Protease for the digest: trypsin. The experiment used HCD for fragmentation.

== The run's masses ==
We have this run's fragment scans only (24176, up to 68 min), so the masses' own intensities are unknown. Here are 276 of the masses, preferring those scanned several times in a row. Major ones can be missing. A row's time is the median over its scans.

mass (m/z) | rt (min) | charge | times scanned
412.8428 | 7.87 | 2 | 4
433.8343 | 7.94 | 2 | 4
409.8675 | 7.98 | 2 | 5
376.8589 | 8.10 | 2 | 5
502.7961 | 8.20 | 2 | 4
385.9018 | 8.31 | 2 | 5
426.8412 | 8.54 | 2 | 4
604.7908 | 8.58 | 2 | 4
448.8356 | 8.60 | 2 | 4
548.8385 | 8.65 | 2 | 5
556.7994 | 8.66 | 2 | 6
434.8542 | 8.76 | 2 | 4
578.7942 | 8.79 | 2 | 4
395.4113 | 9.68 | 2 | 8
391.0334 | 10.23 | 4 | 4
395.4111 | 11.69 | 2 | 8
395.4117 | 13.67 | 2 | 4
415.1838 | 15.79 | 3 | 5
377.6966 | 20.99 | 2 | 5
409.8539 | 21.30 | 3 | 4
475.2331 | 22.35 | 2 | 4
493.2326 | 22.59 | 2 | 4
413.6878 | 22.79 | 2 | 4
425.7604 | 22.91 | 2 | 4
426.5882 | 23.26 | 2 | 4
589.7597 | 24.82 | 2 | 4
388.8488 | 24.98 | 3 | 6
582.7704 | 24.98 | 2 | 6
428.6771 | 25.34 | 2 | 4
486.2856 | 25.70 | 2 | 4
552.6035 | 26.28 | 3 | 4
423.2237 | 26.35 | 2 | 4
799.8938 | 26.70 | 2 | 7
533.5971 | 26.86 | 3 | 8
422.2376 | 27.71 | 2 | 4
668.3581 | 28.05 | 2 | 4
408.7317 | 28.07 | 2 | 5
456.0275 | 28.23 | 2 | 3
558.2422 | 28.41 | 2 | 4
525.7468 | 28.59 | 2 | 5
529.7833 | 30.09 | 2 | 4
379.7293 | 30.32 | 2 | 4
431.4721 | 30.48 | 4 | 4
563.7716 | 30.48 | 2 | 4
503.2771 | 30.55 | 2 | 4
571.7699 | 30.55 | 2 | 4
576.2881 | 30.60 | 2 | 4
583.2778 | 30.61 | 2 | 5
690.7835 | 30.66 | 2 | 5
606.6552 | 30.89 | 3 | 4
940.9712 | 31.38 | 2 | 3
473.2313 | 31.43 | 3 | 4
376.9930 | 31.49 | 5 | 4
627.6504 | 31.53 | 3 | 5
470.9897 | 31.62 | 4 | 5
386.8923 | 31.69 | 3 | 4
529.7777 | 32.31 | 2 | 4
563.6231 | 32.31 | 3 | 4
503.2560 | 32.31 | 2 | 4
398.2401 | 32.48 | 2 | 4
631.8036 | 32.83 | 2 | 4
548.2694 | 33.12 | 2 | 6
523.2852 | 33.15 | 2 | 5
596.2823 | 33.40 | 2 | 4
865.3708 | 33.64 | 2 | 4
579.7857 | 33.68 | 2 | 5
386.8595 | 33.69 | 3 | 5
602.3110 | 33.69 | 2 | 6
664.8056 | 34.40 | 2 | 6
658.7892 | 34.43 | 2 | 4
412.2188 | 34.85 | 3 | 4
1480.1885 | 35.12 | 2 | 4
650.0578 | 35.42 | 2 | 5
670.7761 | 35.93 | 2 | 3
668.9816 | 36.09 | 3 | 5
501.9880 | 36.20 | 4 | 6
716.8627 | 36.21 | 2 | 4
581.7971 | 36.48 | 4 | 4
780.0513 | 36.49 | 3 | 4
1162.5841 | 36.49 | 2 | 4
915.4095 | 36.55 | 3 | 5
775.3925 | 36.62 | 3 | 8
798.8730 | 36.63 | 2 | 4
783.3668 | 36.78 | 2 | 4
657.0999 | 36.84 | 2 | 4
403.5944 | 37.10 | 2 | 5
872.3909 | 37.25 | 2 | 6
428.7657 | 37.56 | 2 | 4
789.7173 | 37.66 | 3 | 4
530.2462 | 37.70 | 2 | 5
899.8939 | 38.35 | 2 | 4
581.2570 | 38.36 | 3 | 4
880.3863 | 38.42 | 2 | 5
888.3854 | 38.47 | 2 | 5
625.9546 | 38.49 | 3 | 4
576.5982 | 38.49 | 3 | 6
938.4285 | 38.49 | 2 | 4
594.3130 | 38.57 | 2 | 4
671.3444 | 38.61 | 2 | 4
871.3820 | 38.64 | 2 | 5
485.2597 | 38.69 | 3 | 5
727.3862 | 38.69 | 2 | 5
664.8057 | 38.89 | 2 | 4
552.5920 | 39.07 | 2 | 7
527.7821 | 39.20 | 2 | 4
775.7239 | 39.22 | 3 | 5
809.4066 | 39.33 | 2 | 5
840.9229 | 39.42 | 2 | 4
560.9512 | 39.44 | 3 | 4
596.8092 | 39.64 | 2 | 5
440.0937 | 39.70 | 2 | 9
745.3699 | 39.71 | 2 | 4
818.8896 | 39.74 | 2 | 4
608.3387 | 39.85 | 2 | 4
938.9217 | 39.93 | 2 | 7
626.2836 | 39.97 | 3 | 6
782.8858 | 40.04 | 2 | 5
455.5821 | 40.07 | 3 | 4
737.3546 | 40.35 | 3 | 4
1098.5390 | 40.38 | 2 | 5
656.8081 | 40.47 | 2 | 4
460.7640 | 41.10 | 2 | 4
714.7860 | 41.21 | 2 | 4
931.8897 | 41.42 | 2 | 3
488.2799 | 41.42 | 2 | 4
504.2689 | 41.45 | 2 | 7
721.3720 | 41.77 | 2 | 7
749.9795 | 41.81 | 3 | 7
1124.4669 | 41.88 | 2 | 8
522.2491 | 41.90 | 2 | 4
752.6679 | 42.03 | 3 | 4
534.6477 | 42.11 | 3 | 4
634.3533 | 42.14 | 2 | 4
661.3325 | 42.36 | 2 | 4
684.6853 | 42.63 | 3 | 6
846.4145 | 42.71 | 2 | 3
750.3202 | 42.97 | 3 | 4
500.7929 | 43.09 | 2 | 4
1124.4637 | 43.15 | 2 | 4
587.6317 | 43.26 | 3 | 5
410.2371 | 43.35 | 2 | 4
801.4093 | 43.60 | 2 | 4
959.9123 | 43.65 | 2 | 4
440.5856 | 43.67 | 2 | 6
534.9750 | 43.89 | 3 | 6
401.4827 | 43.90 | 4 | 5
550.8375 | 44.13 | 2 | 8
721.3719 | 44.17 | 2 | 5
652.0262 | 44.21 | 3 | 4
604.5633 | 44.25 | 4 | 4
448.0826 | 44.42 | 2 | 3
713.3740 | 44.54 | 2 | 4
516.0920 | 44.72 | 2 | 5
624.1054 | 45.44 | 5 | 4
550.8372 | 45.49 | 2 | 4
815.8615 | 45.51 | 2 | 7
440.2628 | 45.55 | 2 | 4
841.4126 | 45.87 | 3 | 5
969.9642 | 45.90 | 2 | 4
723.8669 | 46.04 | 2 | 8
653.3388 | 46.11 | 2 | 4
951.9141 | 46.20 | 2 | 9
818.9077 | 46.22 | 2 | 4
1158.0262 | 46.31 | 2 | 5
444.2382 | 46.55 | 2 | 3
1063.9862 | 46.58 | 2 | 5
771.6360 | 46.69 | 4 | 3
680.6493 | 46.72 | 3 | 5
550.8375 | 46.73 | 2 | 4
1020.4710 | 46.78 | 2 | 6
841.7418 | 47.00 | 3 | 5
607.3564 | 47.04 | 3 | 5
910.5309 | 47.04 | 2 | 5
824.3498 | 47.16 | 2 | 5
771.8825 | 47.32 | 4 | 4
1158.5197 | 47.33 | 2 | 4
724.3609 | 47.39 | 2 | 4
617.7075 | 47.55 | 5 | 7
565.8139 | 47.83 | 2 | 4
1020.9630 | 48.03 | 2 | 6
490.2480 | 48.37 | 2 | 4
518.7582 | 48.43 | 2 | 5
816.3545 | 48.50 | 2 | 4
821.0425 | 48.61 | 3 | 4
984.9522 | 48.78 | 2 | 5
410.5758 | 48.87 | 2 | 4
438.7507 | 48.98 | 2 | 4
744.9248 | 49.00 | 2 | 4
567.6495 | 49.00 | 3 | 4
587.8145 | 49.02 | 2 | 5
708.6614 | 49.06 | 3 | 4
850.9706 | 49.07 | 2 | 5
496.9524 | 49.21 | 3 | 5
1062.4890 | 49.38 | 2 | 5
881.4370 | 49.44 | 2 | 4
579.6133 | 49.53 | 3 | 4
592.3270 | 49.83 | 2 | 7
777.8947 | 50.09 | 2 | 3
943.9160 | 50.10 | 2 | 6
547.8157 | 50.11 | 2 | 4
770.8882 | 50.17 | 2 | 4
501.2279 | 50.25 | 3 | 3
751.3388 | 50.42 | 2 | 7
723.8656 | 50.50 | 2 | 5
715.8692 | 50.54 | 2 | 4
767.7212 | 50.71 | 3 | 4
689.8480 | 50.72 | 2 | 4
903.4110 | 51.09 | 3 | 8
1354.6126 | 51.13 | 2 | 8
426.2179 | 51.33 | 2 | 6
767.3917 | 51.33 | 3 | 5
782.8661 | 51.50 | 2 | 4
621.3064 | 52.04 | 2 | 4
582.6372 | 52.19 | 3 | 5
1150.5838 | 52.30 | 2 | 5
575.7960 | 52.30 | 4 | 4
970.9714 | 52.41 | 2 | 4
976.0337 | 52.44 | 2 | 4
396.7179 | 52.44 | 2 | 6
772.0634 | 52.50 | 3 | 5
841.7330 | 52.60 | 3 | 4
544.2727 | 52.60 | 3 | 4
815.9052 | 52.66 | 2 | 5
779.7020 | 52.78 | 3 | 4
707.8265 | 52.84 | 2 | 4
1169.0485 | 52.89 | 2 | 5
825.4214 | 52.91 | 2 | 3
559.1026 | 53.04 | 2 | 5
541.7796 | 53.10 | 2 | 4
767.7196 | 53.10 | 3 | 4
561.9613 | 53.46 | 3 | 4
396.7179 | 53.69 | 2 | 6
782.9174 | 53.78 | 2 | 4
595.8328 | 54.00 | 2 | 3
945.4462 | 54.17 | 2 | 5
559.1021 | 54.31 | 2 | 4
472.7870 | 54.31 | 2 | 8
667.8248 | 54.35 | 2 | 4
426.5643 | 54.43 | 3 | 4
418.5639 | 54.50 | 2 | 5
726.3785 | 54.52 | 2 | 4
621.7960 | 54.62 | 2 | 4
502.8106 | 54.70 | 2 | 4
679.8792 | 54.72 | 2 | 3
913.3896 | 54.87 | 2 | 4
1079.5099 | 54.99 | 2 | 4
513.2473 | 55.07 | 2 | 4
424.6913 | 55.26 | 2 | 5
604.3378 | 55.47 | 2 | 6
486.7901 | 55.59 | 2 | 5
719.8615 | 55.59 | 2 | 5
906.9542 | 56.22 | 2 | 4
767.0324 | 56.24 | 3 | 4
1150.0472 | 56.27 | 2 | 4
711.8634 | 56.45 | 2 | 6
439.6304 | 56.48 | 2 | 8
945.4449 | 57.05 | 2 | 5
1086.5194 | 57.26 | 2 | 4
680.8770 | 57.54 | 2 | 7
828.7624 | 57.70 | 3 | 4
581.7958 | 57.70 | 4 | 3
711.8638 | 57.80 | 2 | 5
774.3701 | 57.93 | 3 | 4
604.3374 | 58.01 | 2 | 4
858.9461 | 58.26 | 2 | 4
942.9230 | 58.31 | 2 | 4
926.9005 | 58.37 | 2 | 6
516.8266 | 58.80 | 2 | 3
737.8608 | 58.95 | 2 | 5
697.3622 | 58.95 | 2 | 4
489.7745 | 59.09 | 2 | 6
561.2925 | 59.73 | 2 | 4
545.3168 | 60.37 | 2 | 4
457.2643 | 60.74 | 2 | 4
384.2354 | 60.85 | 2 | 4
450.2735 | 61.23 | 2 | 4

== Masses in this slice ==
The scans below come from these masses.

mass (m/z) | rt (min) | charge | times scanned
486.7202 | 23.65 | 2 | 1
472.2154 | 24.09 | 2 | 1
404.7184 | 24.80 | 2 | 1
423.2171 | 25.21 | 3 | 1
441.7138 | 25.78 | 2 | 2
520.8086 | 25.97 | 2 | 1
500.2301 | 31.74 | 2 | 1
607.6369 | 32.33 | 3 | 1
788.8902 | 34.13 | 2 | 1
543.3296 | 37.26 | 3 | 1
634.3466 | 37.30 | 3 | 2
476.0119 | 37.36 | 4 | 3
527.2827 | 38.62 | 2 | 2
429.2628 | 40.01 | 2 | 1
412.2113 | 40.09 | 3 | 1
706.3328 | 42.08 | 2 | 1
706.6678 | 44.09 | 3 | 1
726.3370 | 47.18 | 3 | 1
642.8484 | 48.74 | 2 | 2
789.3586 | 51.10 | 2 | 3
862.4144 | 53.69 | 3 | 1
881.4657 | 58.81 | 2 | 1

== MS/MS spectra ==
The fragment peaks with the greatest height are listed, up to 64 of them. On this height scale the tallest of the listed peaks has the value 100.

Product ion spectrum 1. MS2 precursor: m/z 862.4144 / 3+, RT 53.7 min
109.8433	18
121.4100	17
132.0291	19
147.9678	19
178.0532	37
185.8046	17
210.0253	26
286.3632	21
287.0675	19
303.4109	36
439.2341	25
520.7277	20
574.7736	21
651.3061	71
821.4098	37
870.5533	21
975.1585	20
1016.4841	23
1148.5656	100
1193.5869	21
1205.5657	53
Matched peaks: 439.2341 -> y(3), 651.3061 -> y(5), 821.4098 -> y(7), 1148.5656 -> y(10), 574.7736 -> y(10) 2+, 1205.5657 -> y(11)
Plausible peptides:
- YLYDRC(+57.02)PAVAAVGPTEGLPDYTR with an M+1 precursor (prob. 60%)

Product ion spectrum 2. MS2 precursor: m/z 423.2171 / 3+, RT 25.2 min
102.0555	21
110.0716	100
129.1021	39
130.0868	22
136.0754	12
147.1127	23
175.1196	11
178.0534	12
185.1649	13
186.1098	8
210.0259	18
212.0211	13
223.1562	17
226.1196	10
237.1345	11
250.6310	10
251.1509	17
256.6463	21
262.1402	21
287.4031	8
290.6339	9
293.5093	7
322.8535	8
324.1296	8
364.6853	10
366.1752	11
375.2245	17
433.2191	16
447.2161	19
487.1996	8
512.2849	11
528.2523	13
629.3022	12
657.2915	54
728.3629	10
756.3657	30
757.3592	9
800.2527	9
Matched peaks: 147.1127 -> y(1), 262.1402 -> y(2), 375.2245 -> y(3), 512.2849 -> y(4), 256.6463 -> y(4) 2+, 528.2523 -> b(5), 657.2915 -> b(6), 756.3657 -> b(7), 447.2161 -> b(8) 2+, 129.1021 -> y(1)-H2O, 130.0868 -> y(1)-NH3, 629.3022 -> a(6), 223.1562 -> internal-HI-CO, 237.1345 -> internal-VH, 251.1509 -> internal-HI, 366.1752 -> internal-EVH, 102.0555 -> immonium E, 110.0716 -> immonium H
Plausible peptides:
- GGRQEEVHIDK (prob. 99%)

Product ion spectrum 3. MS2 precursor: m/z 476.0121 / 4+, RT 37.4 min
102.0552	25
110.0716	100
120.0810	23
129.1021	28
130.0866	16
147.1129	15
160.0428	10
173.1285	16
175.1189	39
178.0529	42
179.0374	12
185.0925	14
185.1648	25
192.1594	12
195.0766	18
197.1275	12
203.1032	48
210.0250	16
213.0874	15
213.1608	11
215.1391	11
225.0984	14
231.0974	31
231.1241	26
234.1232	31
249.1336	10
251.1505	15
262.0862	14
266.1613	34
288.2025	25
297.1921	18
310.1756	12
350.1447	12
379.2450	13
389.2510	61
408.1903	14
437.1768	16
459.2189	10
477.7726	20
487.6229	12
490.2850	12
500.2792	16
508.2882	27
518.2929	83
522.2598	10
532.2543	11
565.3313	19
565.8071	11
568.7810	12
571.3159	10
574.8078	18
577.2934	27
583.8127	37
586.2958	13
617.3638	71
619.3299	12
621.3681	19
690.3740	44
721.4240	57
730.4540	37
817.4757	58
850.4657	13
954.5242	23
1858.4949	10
Matched peaks: 175.1189 -> y(1), 288.2025 -> y(2), 389.2510 -> y(3), 518.2929 -> y(4), 617.3638 -> y(5), 817.4757 -> y(7), 477.7726 -> y(8) 2+, 583.8127 -> y(10) 2+, 266.1613 -> b(2), 379.2450 -> b(3), 508.2882 -> b(4), 621.3681 -> b(5), 586.2958 -> b(10) 2+, 500.2792 -> y(4)-H2O, 574.8078 -> y(10)-H2O 2+, 249.1336 -> b(2)-NH3, 577.2934 -> b(10)-H2O 2+, 185.0925 -> internal-PD-CO, 185.1648 -> internal-IV-CO, 197.1275 -> internal-TL-H2O, 203.1032 -> internal-ET-CO, 213.0874 -> internal-PD, 213.1608 -> internal-IV, 215.1391 -> internal-TL, 225.0984 -> internal-HS, 231.0974 -> internal-ET, 251.1505 -> internal-HL, 350.1447 -> internal-PDH, 437.1768 -> internal-PDHS, 102.0552 -> immonium E, 110.0716 -> immonium H
Plausible peptides:
- KHLEINPDHSIVETLR (prob. 99%)

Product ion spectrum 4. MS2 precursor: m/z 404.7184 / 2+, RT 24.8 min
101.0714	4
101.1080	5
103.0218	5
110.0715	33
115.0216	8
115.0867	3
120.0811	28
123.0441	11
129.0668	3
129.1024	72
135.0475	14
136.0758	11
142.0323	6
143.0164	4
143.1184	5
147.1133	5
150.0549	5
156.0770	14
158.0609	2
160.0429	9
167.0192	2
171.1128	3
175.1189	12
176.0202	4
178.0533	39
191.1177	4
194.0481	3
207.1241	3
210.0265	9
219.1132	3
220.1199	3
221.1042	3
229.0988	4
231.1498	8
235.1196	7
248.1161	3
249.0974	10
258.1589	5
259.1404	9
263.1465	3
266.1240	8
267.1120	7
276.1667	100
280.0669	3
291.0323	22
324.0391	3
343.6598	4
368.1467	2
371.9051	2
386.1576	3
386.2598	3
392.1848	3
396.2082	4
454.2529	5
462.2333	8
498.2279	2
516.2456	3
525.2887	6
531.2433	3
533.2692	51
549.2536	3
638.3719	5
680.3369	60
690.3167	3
Matched peaks: 175.1189 -> y(1), 462.2333 -> y(4), 680.3369 -> y(6), 276.1667 -> b(2), 533.2692 -> b(5), 258.1589 -> b(2)-H2O, 259.1404 -> b(2)-NH3, 516.2456 -> b(5)-NH3, 101.1080 -> a(1), 396.2082 -> precursor-NH3 2+, 191.1177 -> internal-FA-CO, 219.1132 -> internal-FA, 120.0811 -> immonium F
Plausible peptides:
- KFAADTR (prob. 99%)

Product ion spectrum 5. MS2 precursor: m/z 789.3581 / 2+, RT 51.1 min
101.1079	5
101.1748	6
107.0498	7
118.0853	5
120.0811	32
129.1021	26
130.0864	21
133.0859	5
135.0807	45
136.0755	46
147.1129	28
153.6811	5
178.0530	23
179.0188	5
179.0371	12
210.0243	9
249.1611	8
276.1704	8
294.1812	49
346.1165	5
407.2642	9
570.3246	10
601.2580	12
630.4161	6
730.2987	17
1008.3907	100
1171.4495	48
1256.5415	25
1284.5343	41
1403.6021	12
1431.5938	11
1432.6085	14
Matched peaks: 147.1129 -> y(1), 294.1812 -> y(2), 407.2642 -> y(3), 570.3246 -> y(4), 601.2580 -> b(5), 730.2987 -> b(6), 1008.3907 -> b(8), 1171.4495 -> b(9), 1284.5343 -> b(10), 1431.5938 -> b(11), 129.1021 -> y(1)-H2O, 130.0864 -> y(1)-NH3, 276.1704 -> y(2)-H2O, 1256.5415 -> a(10), 1403.6021 -> a(11), 101.1079 -> immonium K, 120.0811 -> immonium F, 136.0755 -> immonium Y, 1432.6085 -> b(11) 13C
Plausible peptides:
- (+42.01)-GTREDEYDYLFK (prob. 99%)

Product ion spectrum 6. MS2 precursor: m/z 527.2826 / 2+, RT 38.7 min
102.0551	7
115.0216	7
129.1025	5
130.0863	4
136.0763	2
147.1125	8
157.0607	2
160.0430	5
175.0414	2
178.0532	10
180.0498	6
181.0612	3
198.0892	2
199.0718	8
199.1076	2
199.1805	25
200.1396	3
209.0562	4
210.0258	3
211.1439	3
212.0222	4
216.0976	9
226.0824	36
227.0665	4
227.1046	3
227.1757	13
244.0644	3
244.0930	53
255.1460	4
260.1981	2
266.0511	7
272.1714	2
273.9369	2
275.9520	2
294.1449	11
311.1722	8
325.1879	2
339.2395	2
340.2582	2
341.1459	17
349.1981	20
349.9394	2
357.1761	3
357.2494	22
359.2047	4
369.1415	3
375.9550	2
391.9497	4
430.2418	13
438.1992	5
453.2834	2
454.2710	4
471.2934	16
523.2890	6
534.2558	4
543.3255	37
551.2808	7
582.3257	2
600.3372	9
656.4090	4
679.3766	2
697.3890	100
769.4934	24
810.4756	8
Matched peaks: 147.1125 -> y(1), 260.1981 -> y(2), 357.2494 -> y(3), 471.2934 -> y(4), 600.3372 -> y(5), 697.3890 -> y(6), 349.1981 -> y(6) 2+, 810.4756 -> y(7), 244.0930 -> b(2), 357.1761 -> b(3), 129.1025 -> y(1)-H2O, 130.0863 -> y(1)-NH3, 339.2395 -> y(3)-H2O, 453.2834 -> y(4)-H2O, 454.2710 -> y(4)-NH3, 582.3257 -> y(5)-H2O, 679.3766 -> y(6)-H2O, 226.0824 -> b(2)-H2O, 227.0665 -> b(2)-NH3, 102.0551 -> a(1), 216.0976 -> a(2), 199.1076 -> internal-PE-CO, 211.1439 -> internal-IP, 227.1046 -> internal-PE, 325.1879 -> internal-NIP, 341.1459 -> internal-PEN, 438.1992 -> internal-PENP, 551.2808 -> internal-PENPL
Plausible peptides:
- ENIPENPLK (prob. 99%)

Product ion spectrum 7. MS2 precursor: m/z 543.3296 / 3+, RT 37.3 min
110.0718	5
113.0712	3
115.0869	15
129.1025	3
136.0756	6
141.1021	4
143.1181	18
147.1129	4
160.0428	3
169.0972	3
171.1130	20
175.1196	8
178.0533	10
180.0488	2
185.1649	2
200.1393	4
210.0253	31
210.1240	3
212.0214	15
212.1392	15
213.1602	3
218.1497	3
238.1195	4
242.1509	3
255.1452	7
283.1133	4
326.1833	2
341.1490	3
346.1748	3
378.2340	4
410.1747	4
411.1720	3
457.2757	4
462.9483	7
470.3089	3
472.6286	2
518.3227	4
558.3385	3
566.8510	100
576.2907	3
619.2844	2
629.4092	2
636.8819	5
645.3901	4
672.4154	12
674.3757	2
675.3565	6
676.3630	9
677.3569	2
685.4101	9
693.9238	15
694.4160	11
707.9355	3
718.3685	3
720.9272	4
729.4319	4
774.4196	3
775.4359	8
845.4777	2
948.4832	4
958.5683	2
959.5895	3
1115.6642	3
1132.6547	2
Matched peaks: 175.1196 -> y(1), 470.3089 -> y(4), 518.3227 -> y(10) 2+, 566.8510 -> y(11) 2+, 645.3901 -> y(12) 2+, 693.9238 -> y(13) 2+, 462.9483 -> y(13) 3+, 729.4319 -> y(14) 2+, 171.1130 -> b(2), 242.1509 -> b(3), 1115.6642 -> y(11)-NH3, 558.3385 -> y(11)-NH3 2+, 636.8819 -> y(12)-NH3 2+, 685.4101 -> y(13)-NH3 2+, 720.9272 -> y(14)-NH3 2+, 774.4196 -> b(9)-H2O, 143.1181 -> a(2), 141.1021 -> internal-AP-CO, 169.0972 -> internal-AP, 255.1452 -> internal-PR(+0.98), 326.1833 -> internal-APR(+0.98)
Plausible peptides:
- AVAPR(+0.98)PAAGPLRPVVR (prob. 40%)

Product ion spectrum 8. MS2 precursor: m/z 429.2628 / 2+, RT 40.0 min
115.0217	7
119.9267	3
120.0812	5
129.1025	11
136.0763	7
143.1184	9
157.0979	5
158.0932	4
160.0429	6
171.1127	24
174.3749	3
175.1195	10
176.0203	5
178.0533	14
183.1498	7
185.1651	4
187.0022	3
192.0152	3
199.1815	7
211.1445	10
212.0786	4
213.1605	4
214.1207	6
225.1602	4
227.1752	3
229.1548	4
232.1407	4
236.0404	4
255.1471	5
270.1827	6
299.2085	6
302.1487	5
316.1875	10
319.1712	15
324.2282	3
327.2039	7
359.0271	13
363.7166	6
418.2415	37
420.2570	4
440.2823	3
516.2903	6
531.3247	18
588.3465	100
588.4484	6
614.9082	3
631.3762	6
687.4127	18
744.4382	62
Matched peaks: 175.1195 -> y(1), 232.1407 -> y(2), 319.1712 -> y(3), 418.2415 -> y(4), 531.3247 -> y(5), 588.3465 -> y(6), 687.4127 -> y(7), 744.4382 -> y(8), 171.1127 -> b(2), 270.1827 -> b(3), 327.2039 -> b(4), 440.2823 -> b(5), 158.0932 -> y(1)-NH3, 302.1487 -> y(3)-NH3, 363.7166 -> y(8)-H2O 2+, 143.1184 -> a(2), 299.2085 -> a(4), 420.2570 -> precursor-H2O 2+, 129.1025 -> internal-GV-CO, 157.0979 -> internal-GV, 185.1651 -> internal-LV-CO, 213.1605 -> internal-LV, 214.1207 -> internal-GVG
Plausible peptides:
- LGVGLVSGR (prob. 99%)

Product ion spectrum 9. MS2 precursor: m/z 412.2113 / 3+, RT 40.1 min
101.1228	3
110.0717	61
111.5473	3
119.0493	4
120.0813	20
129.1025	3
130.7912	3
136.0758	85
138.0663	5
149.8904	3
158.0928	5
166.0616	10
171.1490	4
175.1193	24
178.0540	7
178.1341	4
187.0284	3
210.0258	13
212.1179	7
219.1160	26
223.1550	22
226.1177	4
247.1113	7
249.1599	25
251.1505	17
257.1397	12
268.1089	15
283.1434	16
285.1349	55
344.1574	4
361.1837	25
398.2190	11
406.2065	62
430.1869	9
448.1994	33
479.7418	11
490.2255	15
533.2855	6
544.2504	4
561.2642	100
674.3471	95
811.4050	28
Matched peaks: 175.1193 -> y(1), 361.1837 -> y(3), 490.2255 -> y(4), 561.2642 -> y(5), 674.3471 -> y(6), 811.4050 -> y(7), 406.2065 -> y(7) 2+, 479.7418 -> y(8) 2+, 158.0928 -> y(1)-NH3, 344.1574 -> y(3)-NH3, 249.1599 -> a(2), 223.1550 -> internal-HI-CO, 251.1505 -> internal-HI, 257.1397 -> internal-FH-CO, 285.1349 -> internal-FH, 398.2190 -> internal-FHI, 448.1994 -> internal-YFH, 110.0717 -> immonium H, 120.0813 -> immonium F, 136.0758 -> immonium Y
Plausible peptides:
- LYFHIAEGER (prob. 99%)

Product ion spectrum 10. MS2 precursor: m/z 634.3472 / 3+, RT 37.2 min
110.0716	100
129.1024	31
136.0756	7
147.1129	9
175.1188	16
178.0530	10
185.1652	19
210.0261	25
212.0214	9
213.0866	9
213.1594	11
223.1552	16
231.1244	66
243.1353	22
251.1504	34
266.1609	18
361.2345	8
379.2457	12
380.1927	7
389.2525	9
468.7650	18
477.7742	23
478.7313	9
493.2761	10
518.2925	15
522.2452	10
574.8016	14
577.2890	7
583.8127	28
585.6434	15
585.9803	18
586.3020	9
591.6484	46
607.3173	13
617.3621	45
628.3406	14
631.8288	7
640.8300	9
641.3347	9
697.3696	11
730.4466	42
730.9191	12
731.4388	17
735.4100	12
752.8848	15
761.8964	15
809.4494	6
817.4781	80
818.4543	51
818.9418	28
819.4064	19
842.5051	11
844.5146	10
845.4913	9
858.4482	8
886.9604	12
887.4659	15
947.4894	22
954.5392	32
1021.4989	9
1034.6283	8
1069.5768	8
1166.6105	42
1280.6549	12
The same neutral mass as scan 3, at another charge and at about the same time. Shared peaks include that scan's b(10) 2+, y(1), y(3), y(4), y(5), y(7), y(8) 2+ and y(10) 2+.
Matched peaks: 175.1188 -> y(1), 389.2525 -> y(3), 518.2925 -> y(4), 617.3621 -> y(5), 730.4466 -> y(6), 817.4781 -> y(7), 954.5392 -> y(8), 477.7742 -> y(8) 2+, 1069.5768 -> y(9), 1166.6105 -> y(10), 583.8127 -> y(10) 2+, 1280.6549 -> y(11), 640.8300 -> y(11) 2+, 697.3696 -> y(12) 2+, 761.8964 -> y(13) 2+, 818.4543 -> y(14) 2+, 886.9604 -> y(15) 2+, 591.6484 -> y(15) 3+, 266.1609 -> b(2), 379.2457 -> b(3), 735.4100 -> b(6), 947.4894 -> b(8), 586.3020 -> b(10) 2+, 468.7650 -> y(8)-H2O 2+, 574.8016 -> y(10)-H2O 2+, 631.8288 -> y(11)-H2O 2+, 752.8848 -> y(13)-H2O 2+, 809.4494 -> y(14)-H2O 2+, 361.2345 -> b(3)-H2O, 577.2890 -> b(10)-H2O 2+, 628.3406 -> precursor-H2O 3+, 185.1652 -> internal-IV-CO, 213.0866 -> internal-PD, 213.1594 -> internal-IV, 223.1552 -> internal-HL-CO, 243.1353 -> internal-LE, 251.1504 -> internal-HL, 380.1927 -> internal-HLE, 493.2761 -> internal-HLEI, 110.0716 -> immonium H, 641.3347 -> y(11) 2+ 13C, 887.4659 -> y(15) 2+ 13C
Plausible peptides:
- KHLEINPDHSIVETLR (prob. 99%)

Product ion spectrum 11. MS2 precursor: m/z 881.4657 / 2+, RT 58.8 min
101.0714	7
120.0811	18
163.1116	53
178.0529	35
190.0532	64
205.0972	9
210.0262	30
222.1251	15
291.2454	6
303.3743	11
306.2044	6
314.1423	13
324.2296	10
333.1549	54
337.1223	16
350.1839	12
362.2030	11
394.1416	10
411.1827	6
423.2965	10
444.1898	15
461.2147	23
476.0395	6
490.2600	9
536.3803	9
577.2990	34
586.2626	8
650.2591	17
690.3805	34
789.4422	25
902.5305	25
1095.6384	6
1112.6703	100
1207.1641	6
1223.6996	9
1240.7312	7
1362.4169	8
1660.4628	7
Matched peaks: 362.2030 -> y(3), 490.2600 -> y(4), 577.2990 -> y(5), 690.3805 -> y(6), 789.4422 -> y(7), 902.5305 -> y(8), 1112.6703 -> y(10), 1240.7312 -> y(11), 190.0532 -> b(1), 337.1223 -> b(2), 394.1416 -> b(3), 650.2591 -> b(5), 1095.6384 -> y(10)-NH3, 1223.6996 -> y(11)-NH3, 586.2626 -> b(5)-CH4SO, 205.0972 -> internal-FG, 324.2296 -> internal-PIL, 333.1549 -> internal-FGQ, 423.2965 -> internal-PILV, 461.2147 -> internal-FGQQ, 536.3803 -> internal-PILVL, 101.0714 -> immonium Q, 120.0811 -> immonium F
Plausible peptides:
- (+42.01)-M(+15.99)FGQQPILVLSQNTK (prob. 99%)

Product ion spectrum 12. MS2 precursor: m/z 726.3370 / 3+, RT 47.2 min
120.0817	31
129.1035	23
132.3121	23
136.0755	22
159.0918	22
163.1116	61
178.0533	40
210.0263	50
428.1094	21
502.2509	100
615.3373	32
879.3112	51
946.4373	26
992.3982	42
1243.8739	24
Matched peaks: 502.2509 -> y(4), 615.3373 -> y(5), 879.3112 -> b(7), 992.3982 -> b(8), 129.1035 -> y(1)-H2O, 120.0817 -> immonium F
Plausible peptides:
- FTM(+15.99)HC(+57.02)DALIDDNLLPEEK (prob. 60%)

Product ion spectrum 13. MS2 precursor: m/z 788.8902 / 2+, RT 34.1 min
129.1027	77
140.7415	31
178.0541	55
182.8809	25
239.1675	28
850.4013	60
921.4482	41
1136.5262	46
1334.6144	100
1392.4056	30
Matched peaks: 850.4013 -> y(7), 921.4482 -> y(8), 1136.5262 -> y(10), 1334.6144 -> y(12)
Plausible peptides:
- KNPTNTAGLNDFER (prob. 90%)

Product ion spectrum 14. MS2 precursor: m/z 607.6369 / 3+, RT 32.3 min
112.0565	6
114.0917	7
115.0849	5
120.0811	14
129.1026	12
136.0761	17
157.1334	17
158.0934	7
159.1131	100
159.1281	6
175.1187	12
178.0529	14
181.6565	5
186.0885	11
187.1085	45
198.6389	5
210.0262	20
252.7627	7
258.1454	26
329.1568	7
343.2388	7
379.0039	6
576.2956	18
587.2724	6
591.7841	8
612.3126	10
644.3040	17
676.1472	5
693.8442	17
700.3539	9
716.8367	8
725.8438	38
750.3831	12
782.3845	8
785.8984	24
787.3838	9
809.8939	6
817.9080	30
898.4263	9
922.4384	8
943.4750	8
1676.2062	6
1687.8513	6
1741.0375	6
Matched peaks: 175.1187 -> y(1), 587.2724 -> y(4), 700.3539 -> y(5), 943.4750 -> y(7), 644.3040 -> y(10) 2+, 725.8438 -> y(11) 2+, 782.3845 -> y(12) 2+, 817.9080 -> y(13) 2+, 187.1085 -> b(2), 258.1454 -> b(3), 158.0934 -> y(1)-NH3, 591.7841 -> y(9)-H2O 2+, 612.3126 -> y(10)-CH4SO 2+, 693.8442 -> y(11)-CH4SO 2+, 716.8367 -> y(11)-H2O 2+, 750.3831 -> y(12)-CH4SO 2+, 785.8984 -> y(13)-CH4SO 2+, 159.1131 -> a(2), 136.0761 -> immonium Y
Plausible peptides:
- SVAIYSEQDKLQM(+15.99)HR (prob. 99%)

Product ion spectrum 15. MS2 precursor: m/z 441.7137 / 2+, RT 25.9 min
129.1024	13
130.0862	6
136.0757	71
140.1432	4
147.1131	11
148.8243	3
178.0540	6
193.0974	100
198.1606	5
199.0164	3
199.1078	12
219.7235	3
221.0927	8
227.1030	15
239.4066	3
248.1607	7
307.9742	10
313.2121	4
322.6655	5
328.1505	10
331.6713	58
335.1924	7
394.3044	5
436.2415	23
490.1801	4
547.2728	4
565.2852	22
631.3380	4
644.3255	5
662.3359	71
Matched peaks: 147.1131 -> y(1), 248.1607 -> y(2), 335.1924 -> y(3), 436.2415 -> y(4), 565.2852 -> y(5), 662.3359 -> y(6), 331.6713 -> y(6) 2+, 221.0927 -> b(2), 129.1024 -> y(1)-H2O, 130.0862 -> y(1)-NH3, 547.2728 -> y(5)-H2O, 644.3255 -> y(6)-H2O, 322.6655 -> y(6)-H2O 2+, 193.0974 -> a(2), 199.1078 -> internal-PE-CO, 227.1030 -> internal-PE, 328.1505 -> internal-PET, 136.0757 -> immonium Y
Plausible peptides:
- GYPETSTK (prob. 99%)

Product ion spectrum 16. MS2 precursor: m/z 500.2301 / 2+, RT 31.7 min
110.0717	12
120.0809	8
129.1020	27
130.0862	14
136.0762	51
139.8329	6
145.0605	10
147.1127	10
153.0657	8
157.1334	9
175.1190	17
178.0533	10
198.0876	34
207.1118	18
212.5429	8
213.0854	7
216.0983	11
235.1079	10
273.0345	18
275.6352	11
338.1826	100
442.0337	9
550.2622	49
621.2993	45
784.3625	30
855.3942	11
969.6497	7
Matched peaks: 175.1190 -> y(1), 338.1826 -> y(2), 550.2622 -> y(4), 275.6352 -> y(4) 2+, 621.2993 -> y(5), 784.3625 -> y(6), 855.3942 -> y(7), 145.0605 -> b(2), 216.0983 -> b(3), 198.0876 -> b(3)-H2O, 207.1118 -> internal-AY-CO, 213.0854 -> internal-PD, 235.1079 -> internal-AY, 136.0762 -> immonium Y
Plausible peptides:
- GSAYAPDYR (prob. 99%)

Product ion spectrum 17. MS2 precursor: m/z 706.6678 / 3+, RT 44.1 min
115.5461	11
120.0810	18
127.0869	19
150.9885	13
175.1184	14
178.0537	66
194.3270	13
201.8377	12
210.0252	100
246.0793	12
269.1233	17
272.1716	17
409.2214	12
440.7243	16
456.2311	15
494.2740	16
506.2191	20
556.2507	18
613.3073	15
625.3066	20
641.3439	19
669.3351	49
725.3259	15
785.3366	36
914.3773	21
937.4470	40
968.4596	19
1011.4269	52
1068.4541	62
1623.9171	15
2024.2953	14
Matched peaks: 175.1184 -> y(1), 494.2740 -> y(4), 625.3066 -> y(5), 785.3366 -> y(6), 914.3773 -> y(7), 1011.4269 -> y(8), 506.2191 -> y(8) 2+, 1068.4541 -> y(9), 725.3259 -> y(14) 2+, 409.2214 -> b(4), 556.2507 -> b(5), 669.3351 -> b(6), 440.7243 -> b(9) 2+, 937.4470 -> b(10), 641.3439 -> a(6), 269.1233 -> internal-PGGG
Plausible peptides:
- HAVTM(+15.99)LPGGGIGPEC(+57.02)MGYVR (prob. 99%)

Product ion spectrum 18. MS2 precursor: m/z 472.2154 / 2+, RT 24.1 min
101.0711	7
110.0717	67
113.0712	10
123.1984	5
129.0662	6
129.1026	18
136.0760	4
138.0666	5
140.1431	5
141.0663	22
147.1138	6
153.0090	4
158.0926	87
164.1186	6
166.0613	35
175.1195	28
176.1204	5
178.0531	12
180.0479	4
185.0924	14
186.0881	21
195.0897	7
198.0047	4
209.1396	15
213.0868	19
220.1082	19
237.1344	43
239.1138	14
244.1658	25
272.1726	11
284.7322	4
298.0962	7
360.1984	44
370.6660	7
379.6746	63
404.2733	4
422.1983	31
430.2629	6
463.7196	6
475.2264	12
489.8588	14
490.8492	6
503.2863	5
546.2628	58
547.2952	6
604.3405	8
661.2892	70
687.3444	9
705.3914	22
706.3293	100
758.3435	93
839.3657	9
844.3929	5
Matched peaks: 175.1195 -> y(1), 360.1984 -> y(3), 475.2264 -> y(4), 546.2628 -> y(5), 661.2892 -> y(6), 758.3435 -> y(7), 379.6746 -> y(7) 2+, 186.0881 -> b(2), 370.6660 -> y(7)-H2O 2+, 158.0926 -> a(2), 185.0924 -> internal-PD-CO, 213.0868 -> internal-PD, 101.0711 -> immonium Q
Plausible peptides:
- NAPDADGQR (prob. 99%)

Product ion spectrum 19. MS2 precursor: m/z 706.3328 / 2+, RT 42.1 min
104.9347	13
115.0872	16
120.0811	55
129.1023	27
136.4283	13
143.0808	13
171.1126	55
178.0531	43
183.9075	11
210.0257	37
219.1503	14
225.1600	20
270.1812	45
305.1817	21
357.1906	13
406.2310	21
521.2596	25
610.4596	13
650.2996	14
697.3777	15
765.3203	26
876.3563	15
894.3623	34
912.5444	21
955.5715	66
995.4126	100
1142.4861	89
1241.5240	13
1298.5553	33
Matched peaks: 305.1817 -> y(3), 406.2310 -> y(4), 521.2596 -> y(5), 650.2996 -> y(6), 765.3203 -> y(7), 894.3623 -> y(8), 995.4126 -> y(9), 1142.4861 -> y(10), 1298.5553 -> y(12), 171.1126 -> b(2), 270.1812 -> b(3), 129.1023 -> y(1)-H2O, 876.3563 -> y(8)-H2O, 120.0811 -> immonium F
Plausible peptides:
- IGVFTEDEDTTGK (prob. 99%)

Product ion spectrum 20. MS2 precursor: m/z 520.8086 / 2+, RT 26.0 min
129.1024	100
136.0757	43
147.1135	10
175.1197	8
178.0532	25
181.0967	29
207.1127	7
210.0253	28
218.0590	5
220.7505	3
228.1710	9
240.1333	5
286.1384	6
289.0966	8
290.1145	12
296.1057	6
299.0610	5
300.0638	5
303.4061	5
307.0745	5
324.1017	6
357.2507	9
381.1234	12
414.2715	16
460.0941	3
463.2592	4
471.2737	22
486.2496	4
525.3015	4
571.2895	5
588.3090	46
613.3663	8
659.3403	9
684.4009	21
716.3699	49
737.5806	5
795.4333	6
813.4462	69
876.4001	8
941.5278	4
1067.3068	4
Matched peaks: 147.1135 -> y(1), 357.2507 -> y(3), 414.2715 -> y(4), 613.3663 -> y(6), 684.4009 -> y(7), 813.4462 -> y(8), 471.2737 -> y(9) 2+, 228.1710 -> b(2), 129.1024 -> y(1)-H2O, 525.3015 -> y(5)-NH3, 795.4333 -> y(8)-H2O
Plausible peptides:
- VKEAAQGPLK (prob. 99%)

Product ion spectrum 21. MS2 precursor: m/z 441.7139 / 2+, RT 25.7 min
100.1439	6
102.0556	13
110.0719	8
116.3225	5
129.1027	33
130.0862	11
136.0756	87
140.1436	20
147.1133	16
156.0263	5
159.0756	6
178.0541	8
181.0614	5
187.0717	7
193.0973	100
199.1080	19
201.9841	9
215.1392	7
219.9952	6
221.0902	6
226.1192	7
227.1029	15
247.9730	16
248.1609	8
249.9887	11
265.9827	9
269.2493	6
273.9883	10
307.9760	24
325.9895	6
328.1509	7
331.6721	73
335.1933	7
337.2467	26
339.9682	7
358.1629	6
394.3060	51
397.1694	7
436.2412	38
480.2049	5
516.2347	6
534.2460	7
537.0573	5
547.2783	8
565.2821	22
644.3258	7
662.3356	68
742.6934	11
Same precursor as scan 15 and at about the same time. Recurring here: scan 15's b(2), y(1), y(2), y(3), y(4), y(5), y(6) and y(6) 2+.
Matched peaks: 147.1133 -> y(1), 248.1609 -> y(2), 335.1933 -> y(3), 436.2412 -> y(4), 565.2821 -> y(5), 662.3356 -> y(6), 331.6721 -> y(6) 2+, 221.0902 -> b(2), 129.1027 -> y(1)-H2O, 130.0862 -> y(1)-NH3, 547.2783 -> y(5)-H2O, 644.3258 -> y(6)-H2O, 193.0973 -> a(2), 199.1080 -> internal-PE-CO, 227.1029 -> internal-PE, 328.1509 -> internal-PET, 516.2347 -> internal-PETST, 102.0556 -> immonium E, 136.0756 -> immonium Y
Plausible peptides:
- GYPETSTK (prob. 99%)

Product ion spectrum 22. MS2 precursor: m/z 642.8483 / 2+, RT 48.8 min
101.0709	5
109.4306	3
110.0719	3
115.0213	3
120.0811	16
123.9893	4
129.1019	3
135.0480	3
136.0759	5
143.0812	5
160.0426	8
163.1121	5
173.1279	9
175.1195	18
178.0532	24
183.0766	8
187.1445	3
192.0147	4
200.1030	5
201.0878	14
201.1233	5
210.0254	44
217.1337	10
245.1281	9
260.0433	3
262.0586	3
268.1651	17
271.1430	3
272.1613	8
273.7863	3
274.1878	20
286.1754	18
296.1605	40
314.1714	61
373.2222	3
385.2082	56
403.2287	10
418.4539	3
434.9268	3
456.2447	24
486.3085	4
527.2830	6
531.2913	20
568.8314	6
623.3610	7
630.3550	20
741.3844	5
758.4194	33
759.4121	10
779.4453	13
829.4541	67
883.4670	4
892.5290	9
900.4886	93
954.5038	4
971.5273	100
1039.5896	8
Matched peaks: 175.1195 -> y(1), 274.1878 -> y(2), 403.2287 -> y(3), 531.2913 -> y(4), 630.3550 -> y(5), 758.4194 -> y(6), 829.4541 -> y(7), 900.4886 -> y(8), 971.5273 -> y(9), 201.0878 -> b(2), 314.1714 -> b(3), 385.2082 -> b(4), 456.2447 -> b(5), 527.2830 -> b(6), 741.3844 -> y(6)-NH3, 883.4670 -> y(8)-NH3, 954.5038 -> y(9)-NH3, 183.0766 -> b(2)-H2O, 296.1605 -> b(3)-H2O, 286.1754 -> a(3), 143.0812 -> internal-AA, 173.1279 -> internal-SI-CO, 200.1030 -> internal-AQ, 201.1233 -> internal-SI, 272.1613 -> internal-SIA, 101.0709 -> immonium Q
Plausible peptides:
- (+42.01)-ASIAAAQVQEVR (prob. 50%)
- (+42.01)-ASLAAAQVQEVR (prob. 50%)
These differ only by I and L, which have the same mass.

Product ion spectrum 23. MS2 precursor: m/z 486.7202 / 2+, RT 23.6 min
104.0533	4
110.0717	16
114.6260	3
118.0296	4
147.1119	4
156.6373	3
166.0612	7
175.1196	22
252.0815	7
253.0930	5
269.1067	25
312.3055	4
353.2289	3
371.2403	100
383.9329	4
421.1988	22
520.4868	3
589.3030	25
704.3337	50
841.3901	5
Matched peaks: 175.1196 -> y(1), 589.3030 -> y(7), 704.3337 -> y(8), 841.3901 -> y(9), 421.1988 -> y(9) 2+, 269.1067 -> b(2), 253.0930 -> internal-HD, 104.0533 -> immonium M, 110.0717 -> immonium H
Plausible peptides:
- MHDGGSGGVR (prob. 90%)

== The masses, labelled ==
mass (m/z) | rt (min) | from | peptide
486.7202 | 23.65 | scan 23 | MHDGGSGGVR
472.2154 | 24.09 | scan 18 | NAPDADGQR
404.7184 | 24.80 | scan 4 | KFAADTR
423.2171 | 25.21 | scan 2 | GGRQEEVHIDK
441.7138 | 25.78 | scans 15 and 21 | GYPETSTK
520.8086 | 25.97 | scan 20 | VKEAAQGPLK
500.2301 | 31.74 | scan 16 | GSAYAPDYR
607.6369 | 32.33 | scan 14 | SVAIYSEQDKLQM(+15.99)HR
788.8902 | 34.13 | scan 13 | KNPTNTAGLNDFER
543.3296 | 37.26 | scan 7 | AVAPR(+0.98)PAAGPLRPVVR (only a guess)
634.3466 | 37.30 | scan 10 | KHLEINPDHSIVETLR
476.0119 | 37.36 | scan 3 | KHLEINPDHSIVETLR
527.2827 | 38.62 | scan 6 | ENIPENPLK
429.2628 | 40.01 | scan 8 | LGVGLVSGR
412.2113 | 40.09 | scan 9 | LYFHIAEGER
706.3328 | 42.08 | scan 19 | IGVFTEDEDTTGK
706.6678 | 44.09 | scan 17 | HAVTM(+15.99)LPGGGIGPEC(+57.02)MGYVR
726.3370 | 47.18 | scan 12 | FTM(+15.99)HC(+57.02)DALIDDNLLPEEK (uncertain)
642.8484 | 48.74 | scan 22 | (+42.01)-ASIAAAQVQEVR (I or L uncertain)
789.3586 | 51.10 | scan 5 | (+42.01)-GTREDEYDYLFK
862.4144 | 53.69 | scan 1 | YLYDRC(+57.02)PAVAAVGPTEGLPDYTR with an M+1 precursor (uncertain)
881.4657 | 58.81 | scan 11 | (+42.01)-M(+15.99)FGQQPILVLSQNTK